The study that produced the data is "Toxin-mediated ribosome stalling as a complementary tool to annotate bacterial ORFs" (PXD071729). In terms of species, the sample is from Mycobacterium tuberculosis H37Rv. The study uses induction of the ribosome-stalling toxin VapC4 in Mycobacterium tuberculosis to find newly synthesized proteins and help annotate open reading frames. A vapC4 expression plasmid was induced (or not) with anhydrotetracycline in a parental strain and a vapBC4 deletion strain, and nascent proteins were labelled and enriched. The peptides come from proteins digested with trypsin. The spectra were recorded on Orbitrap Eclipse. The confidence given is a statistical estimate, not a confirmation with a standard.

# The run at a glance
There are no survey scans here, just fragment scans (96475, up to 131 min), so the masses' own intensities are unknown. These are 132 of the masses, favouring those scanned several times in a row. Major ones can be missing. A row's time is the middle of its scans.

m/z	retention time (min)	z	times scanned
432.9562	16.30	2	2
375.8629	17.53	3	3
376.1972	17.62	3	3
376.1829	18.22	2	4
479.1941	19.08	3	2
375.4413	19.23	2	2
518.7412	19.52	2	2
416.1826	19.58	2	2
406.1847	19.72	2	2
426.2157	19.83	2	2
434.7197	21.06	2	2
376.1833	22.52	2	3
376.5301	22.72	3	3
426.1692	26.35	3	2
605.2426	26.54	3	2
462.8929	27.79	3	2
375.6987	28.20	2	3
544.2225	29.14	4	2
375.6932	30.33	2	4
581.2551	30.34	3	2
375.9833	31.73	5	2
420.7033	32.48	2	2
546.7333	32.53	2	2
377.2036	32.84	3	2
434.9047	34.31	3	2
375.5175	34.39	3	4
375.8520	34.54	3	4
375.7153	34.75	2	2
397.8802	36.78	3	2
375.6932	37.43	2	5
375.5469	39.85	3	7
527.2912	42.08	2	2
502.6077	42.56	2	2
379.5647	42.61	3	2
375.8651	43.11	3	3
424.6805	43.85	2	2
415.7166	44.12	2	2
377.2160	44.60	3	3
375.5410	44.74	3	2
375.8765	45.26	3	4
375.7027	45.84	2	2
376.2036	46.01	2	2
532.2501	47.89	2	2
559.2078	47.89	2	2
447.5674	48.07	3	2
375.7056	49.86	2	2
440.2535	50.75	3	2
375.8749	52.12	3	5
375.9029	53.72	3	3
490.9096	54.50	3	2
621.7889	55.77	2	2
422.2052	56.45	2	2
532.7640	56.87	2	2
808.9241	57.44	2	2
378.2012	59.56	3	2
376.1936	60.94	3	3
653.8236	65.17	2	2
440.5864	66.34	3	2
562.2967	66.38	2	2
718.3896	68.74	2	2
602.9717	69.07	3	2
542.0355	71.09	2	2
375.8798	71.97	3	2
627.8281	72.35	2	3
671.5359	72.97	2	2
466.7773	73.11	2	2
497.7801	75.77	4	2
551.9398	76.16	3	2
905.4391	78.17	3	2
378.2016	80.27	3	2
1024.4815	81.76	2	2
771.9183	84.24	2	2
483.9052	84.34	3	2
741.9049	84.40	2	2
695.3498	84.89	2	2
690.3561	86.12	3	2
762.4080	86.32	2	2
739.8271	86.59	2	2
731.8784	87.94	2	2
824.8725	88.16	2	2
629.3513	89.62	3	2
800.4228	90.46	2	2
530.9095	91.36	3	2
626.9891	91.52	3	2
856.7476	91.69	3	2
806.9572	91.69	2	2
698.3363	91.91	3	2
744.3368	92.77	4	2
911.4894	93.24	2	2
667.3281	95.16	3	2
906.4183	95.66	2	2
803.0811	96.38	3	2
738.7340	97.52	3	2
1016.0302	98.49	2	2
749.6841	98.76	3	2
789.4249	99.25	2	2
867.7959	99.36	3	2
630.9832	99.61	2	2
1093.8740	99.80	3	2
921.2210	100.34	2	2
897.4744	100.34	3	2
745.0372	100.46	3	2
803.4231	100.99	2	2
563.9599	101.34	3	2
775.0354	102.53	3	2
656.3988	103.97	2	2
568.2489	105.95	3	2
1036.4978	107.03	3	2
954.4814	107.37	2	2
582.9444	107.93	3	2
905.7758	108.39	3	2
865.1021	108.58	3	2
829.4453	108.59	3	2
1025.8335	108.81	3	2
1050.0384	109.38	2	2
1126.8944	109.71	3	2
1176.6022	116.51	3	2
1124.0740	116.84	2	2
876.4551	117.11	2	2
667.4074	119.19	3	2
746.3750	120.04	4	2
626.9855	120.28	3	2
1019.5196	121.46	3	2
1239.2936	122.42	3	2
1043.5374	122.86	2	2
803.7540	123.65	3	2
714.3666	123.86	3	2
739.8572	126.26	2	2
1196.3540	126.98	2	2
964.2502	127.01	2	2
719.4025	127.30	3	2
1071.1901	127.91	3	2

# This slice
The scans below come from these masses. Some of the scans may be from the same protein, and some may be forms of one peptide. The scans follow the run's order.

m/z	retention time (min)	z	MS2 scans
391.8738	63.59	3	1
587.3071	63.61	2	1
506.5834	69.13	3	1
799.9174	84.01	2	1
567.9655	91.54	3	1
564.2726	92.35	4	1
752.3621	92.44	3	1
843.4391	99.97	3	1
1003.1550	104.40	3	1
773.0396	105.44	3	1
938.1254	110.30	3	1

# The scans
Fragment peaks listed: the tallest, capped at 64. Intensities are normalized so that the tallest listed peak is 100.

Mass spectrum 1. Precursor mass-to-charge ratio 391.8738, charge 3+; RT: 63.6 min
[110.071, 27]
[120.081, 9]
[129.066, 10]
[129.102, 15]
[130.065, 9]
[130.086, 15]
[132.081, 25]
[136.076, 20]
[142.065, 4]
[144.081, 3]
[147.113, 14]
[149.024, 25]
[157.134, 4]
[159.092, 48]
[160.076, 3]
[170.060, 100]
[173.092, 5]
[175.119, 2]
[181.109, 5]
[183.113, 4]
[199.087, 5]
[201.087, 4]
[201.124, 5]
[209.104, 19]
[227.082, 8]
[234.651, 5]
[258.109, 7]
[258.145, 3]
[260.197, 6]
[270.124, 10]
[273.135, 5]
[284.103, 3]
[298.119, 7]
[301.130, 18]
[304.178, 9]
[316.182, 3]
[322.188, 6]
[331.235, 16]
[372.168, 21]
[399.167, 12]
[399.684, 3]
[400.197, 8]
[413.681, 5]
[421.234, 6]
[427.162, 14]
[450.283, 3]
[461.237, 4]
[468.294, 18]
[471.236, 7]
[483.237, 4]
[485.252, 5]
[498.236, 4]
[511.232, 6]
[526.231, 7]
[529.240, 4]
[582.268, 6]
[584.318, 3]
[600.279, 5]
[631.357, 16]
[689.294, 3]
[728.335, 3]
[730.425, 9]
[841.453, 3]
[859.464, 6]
Marked peaks: y1 +K at 147.113; y2 +L at 260.197; y3 +A at 331.235; y4 +H at 468.294; y4++ at 234.651; y5 +Y at 631.357; y5++ at 316.182; y6 +V at 730.425; y7 +E at 859.464; y1-H2O at 129.102; y1-NH3 at 130.086; y4-H2O at 450.283; y7-H2O at 841.453; y7-H2O++ at 421.234; int(GAE) at 258.109; int(HAL) at 322.188; int(YHA) at 372.168; int(VYH) at 400.197; int(VYHA) at 471.236; int(YHAL) at 485.252; int(EVYH) at 529.240; Imm-H at 110.071; Imm-Y at 136.076; Imm-W at 159.092
Peptide call: WGAEVYHALK (prob. 0.99)
Protein: Enolase (eno, P9WNL1)

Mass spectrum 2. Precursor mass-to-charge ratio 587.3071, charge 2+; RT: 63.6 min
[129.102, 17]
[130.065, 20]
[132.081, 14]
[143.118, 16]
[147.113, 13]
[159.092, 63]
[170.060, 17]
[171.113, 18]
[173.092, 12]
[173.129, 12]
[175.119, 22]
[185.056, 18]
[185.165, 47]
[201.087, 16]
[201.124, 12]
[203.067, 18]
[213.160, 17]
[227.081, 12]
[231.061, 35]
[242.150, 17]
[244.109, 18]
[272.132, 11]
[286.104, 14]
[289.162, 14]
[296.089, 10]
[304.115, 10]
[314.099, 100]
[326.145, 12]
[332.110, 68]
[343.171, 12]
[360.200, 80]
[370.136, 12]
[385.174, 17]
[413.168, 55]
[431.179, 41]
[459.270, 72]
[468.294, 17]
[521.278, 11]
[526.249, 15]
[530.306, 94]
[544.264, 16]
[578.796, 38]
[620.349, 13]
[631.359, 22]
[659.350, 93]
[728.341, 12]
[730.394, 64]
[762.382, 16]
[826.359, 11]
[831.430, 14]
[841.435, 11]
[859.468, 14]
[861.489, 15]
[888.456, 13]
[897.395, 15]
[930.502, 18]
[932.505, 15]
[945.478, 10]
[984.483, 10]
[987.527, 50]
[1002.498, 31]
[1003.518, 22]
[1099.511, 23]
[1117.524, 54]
The same neutral mass as scan 1, at another charge and at about the same time. The peaks in common include scan 1's y1, y4, y5 and y7.
Marked peaks: y1 +K at 147.113; y4 +HAL at 468.294; y5 +Y at 631.359; y7 +EV at 859.468; y8 +A at 930.502; y9 +G at 987.527; b2 +WG at 244.109; y1-H2O at 129.102; prec-NH3++ at 578.796; Imm-W at 159.092
Peptide call: WGAEVYHALK (prob. 0.90)
Protein: Enolase (eno, P9WNL1)
Probably co-isolated: DDTVIVDGGGTAEAVANR (3+, m/z 587.29): y1 at 175.119; b2 at 231.061; y2 at 289.162; b3 at 332.110; y3 at 360.200; b4 at 431.179; y4 at 459.270; y5 at 530.306; b5 at 544.264; y6 at 659.350; y8 at 831.430; y9 at 888.456; y10 at 945.478; y11 at 1002.498; y12 at 1117.524

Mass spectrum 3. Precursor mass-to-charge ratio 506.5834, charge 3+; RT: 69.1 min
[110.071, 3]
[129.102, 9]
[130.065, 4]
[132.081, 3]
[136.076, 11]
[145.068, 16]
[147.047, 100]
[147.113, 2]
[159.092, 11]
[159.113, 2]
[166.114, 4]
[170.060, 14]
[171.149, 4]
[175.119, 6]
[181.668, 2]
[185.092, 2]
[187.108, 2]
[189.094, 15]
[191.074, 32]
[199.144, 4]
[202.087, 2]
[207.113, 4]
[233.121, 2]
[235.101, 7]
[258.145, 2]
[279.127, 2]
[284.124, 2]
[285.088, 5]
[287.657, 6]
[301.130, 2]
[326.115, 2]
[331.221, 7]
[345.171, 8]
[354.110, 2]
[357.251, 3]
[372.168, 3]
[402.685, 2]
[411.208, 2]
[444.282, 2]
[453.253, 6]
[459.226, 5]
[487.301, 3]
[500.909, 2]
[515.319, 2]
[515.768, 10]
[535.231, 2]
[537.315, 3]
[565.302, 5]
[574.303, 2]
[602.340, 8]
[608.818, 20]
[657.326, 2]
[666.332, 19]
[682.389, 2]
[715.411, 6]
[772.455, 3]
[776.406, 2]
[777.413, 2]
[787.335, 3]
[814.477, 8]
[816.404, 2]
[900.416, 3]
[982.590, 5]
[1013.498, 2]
Marked peaks: y1 +R at 175.119; y2 +R at 331.221; y2++ at 166.114; y4 +QD at 574.303; y4++ at 287.657; y5++ +D at 345.171; y6++ +D at 402.685; y7++ +L at 459.226; y8++ +L at 515.768; y9++ +V at 565.302; y10++ +S at 608.818; y11++ +D at 666.332; y6-NH3 at 787.335; y7-NH3 at 900.416; y8-NH3 at 1013.498; y11-H2O++ at 657.326; prec-NH3+++ at 500.909; Imm-W at 159.092
Peptide call: WDSVLLDDQDRR (prob. 0.99)
Protein: dTDP-4-dehydrorhamnose 3,5-epimerase (rmlC, P9WH11)
Probably co-isolated: YAYHPLAVSASPIK (3+, m/z 506.28): y1 at 147.113; y3 at 357.251; y4 at 444.282; y5 at 515.319; b4 at 535.231; y8 at 772.455; b7 at 816.404; y10 at 982.590

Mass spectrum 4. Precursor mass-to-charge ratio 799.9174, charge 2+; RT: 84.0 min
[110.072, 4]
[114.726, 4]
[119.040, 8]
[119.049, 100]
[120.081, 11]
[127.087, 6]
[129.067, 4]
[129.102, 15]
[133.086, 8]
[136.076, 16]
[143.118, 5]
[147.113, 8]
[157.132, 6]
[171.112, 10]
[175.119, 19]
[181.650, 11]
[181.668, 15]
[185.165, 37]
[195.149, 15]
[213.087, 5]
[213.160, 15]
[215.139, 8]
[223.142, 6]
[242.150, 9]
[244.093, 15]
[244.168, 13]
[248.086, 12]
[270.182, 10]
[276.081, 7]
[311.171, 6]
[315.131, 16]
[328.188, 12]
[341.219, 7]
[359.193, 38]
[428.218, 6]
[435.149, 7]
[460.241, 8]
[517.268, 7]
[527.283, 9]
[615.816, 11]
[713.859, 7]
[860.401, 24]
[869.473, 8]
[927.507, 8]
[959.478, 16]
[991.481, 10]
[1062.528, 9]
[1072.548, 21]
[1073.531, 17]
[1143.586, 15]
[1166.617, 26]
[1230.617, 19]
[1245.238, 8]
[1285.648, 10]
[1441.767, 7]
Marked peaks: y1 +K at 147.113; y3 +PD at 359.193; y4 +T at 460.241; y5 +G at 517.268; y8 +DLD at 860.401; y9 +V at 959.478; y10 +L at 1072.548; y11 +A at 1143.586; b2 +LV at 213.160; b3 +D at 328.188; b5 +QA at 527.283; y1-H2O at 129.102; b2-H2O at 195.149; a2 at 185.165; int(DQA) at 315.131; int(DQAL) at 428.218
Peptide call: LVDQALVDLDGTPDK (prob. 0.99)
Protein: Enolase (eno, P9WNL1)

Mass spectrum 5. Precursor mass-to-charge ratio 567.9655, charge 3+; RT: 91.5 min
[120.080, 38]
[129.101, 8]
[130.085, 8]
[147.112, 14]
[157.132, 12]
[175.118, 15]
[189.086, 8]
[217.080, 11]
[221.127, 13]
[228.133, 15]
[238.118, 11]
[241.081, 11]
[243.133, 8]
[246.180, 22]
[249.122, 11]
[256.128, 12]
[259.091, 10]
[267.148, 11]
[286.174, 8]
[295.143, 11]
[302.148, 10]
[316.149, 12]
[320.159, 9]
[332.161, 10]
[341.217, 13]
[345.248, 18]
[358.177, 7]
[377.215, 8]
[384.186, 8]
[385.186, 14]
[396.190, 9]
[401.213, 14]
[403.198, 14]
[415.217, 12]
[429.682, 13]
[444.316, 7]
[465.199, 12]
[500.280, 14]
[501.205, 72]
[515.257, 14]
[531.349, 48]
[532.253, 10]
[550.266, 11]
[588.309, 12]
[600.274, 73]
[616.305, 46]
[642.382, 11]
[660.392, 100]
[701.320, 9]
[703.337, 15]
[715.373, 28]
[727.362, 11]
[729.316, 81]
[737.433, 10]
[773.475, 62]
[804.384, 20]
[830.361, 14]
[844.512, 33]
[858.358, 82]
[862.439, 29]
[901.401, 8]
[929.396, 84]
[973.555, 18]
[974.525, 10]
Marked peaks: y1 +R at 175.118; y3 +PE at 401.213; y4 +N at 515.257; y5 +T at 616.305; y6 +V at 715.373; y7 +F at 862.439; b2 +VQ at 228.133; b3 +I at 341.217; b7 at 727.362; y3-NH3 at 384.186; Imm-F at 120.080
Peptide call: VQIVGDDIFVTNPER (prob. 0.99)
Protein: Enolase (eno, P9WNL1)
Probably co-isolated: NRDDVEEALESVVVK (3+, m/z 567.96): y1 at 147.112; y2 at 246.180; y3 at 345.248; y4 at 444.316; b4 at 501.205; y5 at 531.349; b5 at 600.274; y6 at 660.392; b6 at 729.316; y7 at 773.475; y8 at 844.512; b7 at 858.358; b8 at 929.396; y9 at 973.555

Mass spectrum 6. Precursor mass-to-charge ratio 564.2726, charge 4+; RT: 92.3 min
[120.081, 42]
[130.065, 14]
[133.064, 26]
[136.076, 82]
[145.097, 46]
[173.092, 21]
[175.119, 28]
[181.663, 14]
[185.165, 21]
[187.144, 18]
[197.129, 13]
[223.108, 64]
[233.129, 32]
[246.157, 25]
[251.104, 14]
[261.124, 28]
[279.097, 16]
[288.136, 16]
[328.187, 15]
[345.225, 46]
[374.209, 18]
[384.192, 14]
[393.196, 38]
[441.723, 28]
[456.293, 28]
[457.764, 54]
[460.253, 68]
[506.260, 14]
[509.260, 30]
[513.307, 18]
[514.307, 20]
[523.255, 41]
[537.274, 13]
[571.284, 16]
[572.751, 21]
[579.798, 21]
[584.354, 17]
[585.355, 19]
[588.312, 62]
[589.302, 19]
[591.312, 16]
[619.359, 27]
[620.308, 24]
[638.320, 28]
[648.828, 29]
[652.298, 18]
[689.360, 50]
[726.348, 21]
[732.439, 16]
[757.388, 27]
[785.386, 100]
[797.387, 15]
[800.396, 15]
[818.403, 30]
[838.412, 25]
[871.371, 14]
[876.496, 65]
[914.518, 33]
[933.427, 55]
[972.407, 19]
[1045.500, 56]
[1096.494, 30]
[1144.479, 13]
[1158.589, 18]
Marked peaks: y1 +R at 175.119; y2 +A at 246.157; y3 +V at 345.225; y4 +D at 460.253; y5 +Q at 588.312; y6 +T at 689.360; y7 +E at 818.403; y8 +D at 933.427; y9 +Y at 1096.494; b4 at 537.274; b5 +T at 638.320; b6 +F at 785.386; b6++ at 393.196; b7++ +P at 441.723; b8 +Y at 1045.500; b8++ at 523.255; b9 +L at 1158.589; b9++ at 579.798; y5-NH3 at 571.284; y7-H2O at 800.396; y12-H2O++ at 726.348; b5-H2O at 620.308; b6-H2O++ at 384.192; a6 at 757.388; int(PY-CO) at 233.129; int(YD-CO) at 251.104; int(PY) at 261.124; int(YD) at 279.097; int(WT) at 288.136; int(PYL) at 374.209; int(PYLYD) at 652.298; Imm-F at 120.081; Imm-Y at 136.076
Peptide call: RHGWTFPYLYDETQDVAR (prob. 0.99)
Protein: Conserved protein (Rv1732c, P71990)

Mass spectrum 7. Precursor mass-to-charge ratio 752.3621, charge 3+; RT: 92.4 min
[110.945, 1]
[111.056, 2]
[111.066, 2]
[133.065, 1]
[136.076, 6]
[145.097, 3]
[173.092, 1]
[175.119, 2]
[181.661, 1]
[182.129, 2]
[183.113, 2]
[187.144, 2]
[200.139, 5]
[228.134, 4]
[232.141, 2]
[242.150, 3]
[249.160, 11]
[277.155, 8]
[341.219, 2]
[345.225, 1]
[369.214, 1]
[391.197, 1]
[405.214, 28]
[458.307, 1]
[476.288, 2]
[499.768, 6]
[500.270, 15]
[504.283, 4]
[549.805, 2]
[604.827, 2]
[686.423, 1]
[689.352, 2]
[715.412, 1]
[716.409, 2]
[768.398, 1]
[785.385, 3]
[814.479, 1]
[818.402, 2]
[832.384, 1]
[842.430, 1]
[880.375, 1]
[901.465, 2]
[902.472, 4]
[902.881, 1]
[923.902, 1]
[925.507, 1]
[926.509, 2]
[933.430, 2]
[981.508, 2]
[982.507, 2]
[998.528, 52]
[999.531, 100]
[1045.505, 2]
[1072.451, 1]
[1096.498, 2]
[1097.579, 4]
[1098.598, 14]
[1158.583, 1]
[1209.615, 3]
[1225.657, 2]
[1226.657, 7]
Marked peaks: y1 +R at 175.119; y3 +VA at 345.225; y6 +TQD at 689.352; y7 +E at 818.402; y8 +D at 933.430; y9 +Y at 1096.498; b6 at 785.385; b8 +PY at 1045.505; b9 +L at 1158.583; Imm-Y at 136.076
Peptide call: RHGWTFPYLYDETQDVAR selected as M+1 (prob. 0.90)
Protein: Conserved protein (Rv1732c, P71990)

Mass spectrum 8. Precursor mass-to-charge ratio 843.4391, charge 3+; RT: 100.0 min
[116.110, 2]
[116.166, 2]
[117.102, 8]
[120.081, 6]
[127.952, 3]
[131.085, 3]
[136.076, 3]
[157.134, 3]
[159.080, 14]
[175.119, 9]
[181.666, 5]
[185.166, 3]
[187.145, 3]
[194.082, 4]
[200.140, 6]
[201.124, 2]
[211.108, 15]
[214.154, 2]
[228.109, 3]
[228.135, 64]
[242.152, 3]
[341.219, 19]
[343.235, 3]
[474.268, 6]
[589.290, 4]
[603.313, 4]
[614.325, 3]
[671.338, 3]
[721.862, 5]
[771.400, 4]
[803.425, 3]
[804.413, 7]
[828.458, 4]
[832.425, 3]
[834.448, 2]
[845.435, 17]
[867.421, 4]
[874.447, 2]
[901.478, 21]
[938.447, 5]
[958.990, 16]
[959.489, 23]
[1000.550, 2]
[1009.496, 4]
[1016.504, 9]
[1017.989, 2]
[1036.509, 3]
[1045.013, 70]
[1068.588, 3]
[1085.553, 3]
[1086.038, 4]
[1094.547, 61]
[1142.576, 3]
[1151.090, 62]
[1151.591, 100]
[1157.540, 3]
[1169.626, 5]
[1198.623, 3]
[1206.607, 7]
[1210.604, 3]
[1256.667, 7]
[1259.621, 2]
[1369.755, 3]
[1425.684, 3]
Against scan 5, this peptide measures about 826.42 Da heavier. Recurring here: scan 5's b2, b3 and y1.
Marked peaks: y1 +R at 175.119; y4 +GIE at 474.268; y5 +E at 603.313; y7 +LE at 845.435; y10++ +PER at 614.325; y11++ +N at 671.338; y12++ +T at 721.862; y13++ +V at 771.400; y15++ +IF at 901.478; y16++ +D at 958.990; y17++ +D at 1016.504; y18++ +G at 1045.013; y19++ +V at 1094.547; y20++ +I at 1151.090; b2 +VQ at 228.135; b3 +I at 341.219; y10-NH3 at 1210.604; y18-NH3++ at 1036.509; y19-H2O++ at 1085.553; y19-NH3++ at 1086.038; y20-NH3++ at 1142.576; y21-NH3++ at 1206.607; b2-NH3 at 211.108; b11-H2O at 1169.626; a2 at 200.140; int(VT) at 201.124; int(QI-CO) at 214.154; int(QI) at 242.152; Imm-F at 120.081; y16++ isotope at 959.489; y20++ isotope at 1151.591
Peptide call: VQIVGDDIFVTNPERLEEGIER (prob. 0.99)
Protein: Enolase (eno, P9WNL1)

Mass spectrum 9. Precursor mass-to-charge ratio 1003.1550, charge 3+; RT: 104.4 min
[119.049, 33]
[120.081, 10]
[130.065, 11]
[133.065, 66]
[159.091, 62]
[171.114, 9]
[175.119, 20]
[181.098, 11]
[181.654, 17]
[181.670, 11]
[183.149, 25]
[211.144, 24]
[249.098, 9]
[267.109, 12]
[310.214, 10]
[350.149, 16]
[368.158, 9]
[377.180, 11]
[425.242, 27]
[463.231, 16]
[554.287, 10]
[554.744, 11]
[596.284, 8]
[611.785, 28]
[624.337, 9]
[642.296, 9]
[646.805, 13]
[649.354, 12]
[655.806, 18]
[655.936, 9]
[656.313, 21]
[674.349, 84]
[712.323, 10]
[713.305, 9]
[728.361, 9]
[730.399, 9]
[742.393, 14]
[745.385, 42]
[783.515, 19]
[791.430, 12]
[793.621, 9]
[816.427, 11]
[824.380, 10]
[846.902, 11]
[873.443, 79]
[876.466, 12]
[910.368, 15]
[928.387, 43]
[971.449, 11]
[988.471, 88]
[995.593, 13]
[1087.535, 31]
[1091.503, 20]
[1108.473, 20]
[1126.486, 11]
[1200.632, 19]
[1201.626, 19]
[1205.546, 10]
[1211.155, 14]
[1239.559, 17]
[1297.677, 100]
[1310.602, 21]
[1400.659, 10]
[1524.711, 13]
Marked peaks: y1 +R at 175.119; y3 +SD at 377.180; y6 +PSL at 674.349; y7 +A at 745.385; y8 +A at 816.427; y9 +G at 873.443; y10 +D at 988.471; y11 +V at 1087.535; y12 +L at 1200.632; y13 +P at 1297.677; y13++ at 649.354; y14++ +W at 742.393; b2 +EH at 267.109; b3 +T at 368.158; b8 at 928.387; b10 +PT at 1126.486; b11 +L at 1239.559; b12 +A at 1310.602; b12++ at 655.806; b14 +VD at 1524.711; y7-NH3 at 728.361; y10-NH3 at 971.449; b2-H2O at 249.098; b3-H2O at 350.149; b4-H2O at 463.231; b8-H2O at 910.368; b10-H2O at 1108.473; b10-H2O++ at 554.744; b12-H2O++ at 646.805; b15-H2O++ at 846.902; int(AV) at 171.114; int(PL-CO) at 183.149; int(PL) at 211.144; int(PLV) at 310.214; int(PLVD) at 425.242; Imm-W at 159.091; b12++ isotope at 656.313; y12 isotope at 1201.626
Peptide call: EHTIC(+57.02)ATDPTLAVDWPLVDGAAPSLSDR (prob. 0.99)
Protein: dTDP-4-dehydrorhamnose 3,5-epimerase (rmlC, P9WH11)

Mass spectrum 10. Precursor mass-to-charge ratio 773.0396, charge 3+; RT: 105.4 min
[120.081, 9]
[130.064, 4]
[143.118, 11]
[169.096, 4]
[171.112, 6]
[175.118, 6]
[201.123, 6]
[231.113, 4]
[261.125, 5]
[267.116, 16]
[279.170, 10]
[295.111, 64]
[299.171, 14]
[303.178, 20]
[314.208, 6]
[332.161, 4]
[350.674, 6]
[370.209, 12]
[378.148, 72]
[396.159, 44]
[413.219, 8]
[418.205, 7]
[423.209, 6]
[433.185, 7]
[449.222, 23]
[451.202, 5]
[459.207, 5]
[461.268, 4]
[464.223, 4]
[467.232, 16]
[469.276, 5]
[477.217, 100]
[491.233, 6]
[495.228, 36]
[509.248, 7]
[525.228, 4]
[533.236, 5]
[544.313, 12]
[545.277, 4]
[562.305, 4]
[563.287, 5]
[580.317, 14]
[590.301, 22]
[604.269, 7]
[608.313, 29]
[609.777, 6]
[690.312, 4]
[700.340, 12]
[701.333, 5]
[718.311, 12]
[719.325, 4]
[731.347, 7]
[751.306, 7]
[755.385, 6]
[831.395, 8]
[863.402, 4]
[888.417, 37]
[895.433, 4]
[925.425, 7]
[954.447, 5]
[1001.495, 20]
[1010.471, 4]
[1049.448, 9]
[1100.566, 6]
Marked peaks: y1 +R at 175.118; y2 +Q at 303.178; y3 +D at 418.205; y4 +D at 533.236; y4++ at 267.116; y5 +A at 604.269; y6 +N at 718.311; y7 +L at 831.395; y8 +G at 888.417; y9 +I at 1001.495; y10 +V at 1100.566; b2 +AV at 171.112; b3 +Q at 299.171; b4 +A at 370.209; b5 +V at 469.276; b10 at 1049.448; a2 at 143.118
Peptide call: AVQAVLDEIGPAVIGLNADDQR with an iron(III) ion in place of three protons (+52.911 Da) (unlocalised) (prob. 0.90)
Protein: Enolase (eno, P9WNL1)

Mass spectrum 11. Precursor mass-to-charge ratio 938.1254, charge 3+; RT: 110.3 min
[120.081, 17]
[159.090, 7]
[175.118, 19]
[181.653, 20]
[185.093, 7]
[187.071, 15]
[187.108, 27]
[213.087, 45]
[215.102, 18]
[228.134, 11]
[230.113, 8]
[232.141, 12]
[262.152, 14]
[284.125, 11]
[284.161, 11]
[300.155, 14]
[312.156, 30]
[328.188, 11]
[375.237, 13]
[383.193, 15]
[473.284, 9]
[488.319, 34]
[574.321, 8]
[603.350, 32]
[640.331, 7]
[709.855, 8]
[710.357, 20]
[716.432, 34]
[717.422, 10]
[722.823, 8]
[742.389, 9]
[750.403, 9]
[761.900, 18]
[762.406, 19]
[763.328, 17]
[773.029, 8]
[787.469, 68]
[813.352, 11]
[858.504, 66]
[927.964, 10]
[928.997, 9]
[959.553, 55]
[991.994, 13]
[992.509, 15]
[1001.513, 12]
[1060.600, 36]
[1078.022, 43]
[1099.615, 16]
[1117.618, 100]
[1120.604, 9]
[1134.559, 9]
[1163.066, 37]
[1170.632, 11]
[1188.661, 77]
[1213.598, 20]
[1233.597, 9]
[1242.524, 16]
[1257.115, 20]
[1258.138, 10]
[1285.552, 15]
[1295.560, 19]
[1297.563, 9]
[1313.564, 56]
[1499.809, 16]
Marked peaks: y1 +R at 175.118; y2 +S at 262.152; y3 +I at 375.237; y4 +L at 488.319; y5 +D at 603.350; y6 +L at 716.432; y7 +A at 787.469; y8 +A at 858.504; y9 +T at 959.553; y10 +T at 1060.600; y11 +G at 1117.618; y12 +A at 1188.661; y15 +PDV at 1499.809; y15++ at 750.403; y20++ at 991.994; y22++ +GD at 1078.022; y23++ +L at 1134.559; y24++ +G at 1163.066; y25++ +T at 1213.598; y26++ +S at 1257.115; b2 +EG at 187.071; b3 +L at 300.155; b13 at 1242.524; b14 +A at 1313.564; y11-H2O at 1099.615; b7-H2O at 640.331; b14-H2O at 1295.560; int(PD-CO) at 185.093; int(DV-CO) at 187.108; int(PD) at 213.087; int(DV) at 215.102; int(GLG) at 228.134; int(AGT) at 230.113; int(APD) at 284.125; int(PDV) at 312.156; int(APDV) at 383.193; Imm-F at 120.081
Peptide call: EGLSTGLGDEGGFAPDVAGTTAALDLISR and a sodium ion in place of a proton (+21.982 Da), position not fixed by the fragments (prob. 0.90)
Protein: Enolase (eno, P9WNL1)

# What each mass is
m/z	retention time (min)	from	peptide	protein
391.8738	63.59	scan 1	WGAEVYHALK	eno
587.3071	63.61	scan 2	WGAEVYHALK	eno
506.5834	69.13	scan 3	WDSVLLDDQDRR	rmlC
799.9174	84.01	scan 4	LVDQALVDLDGTPDK	eno
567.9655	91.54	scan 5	VQIVGDDIFVTNPER	eno
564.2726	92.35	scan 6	RHGWTFPYLYDETQDVAR	Conserved protein (P71990)
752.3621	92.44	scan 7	RHGWTFPYLYDETQDVAR selected as M+1	Conserved protein (P71990)
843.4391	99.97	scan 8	VQIVGDDIFVTNPERLEEGIER	eno
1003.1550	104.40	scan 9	EHTIC(+57.02)ATDPTLAVDWPLVDGAAPSLSDR	rmlC
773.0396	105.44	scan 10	AVQAVLDEIGPAVIGLNADDQR with an iron(III) ion in place of three protons (+52.911 Da); the site is not settled	eno
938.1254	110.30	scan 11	EGLSTGLGDEGGFAPDVAGTTAALDLISR with a sodium ion in place of a proton (+21.982 Da); the site is not settled	eno

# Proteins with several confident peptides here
- Scans 1, 2, 4, 5, 8, 10 and 11: 6 peptides of Enolase (eno, P9WNL1). These scans cover residues 66-102, 180-189, 195-223 and 305-326 of its 429 residues.
- Scans 3 and 9: 2 peptides of dTDP-4-dehydrorhamnose 3,5-epimerase (rmlC, P9WH11). These scans cover residues 98-109 and 143-170 of its 202 residues.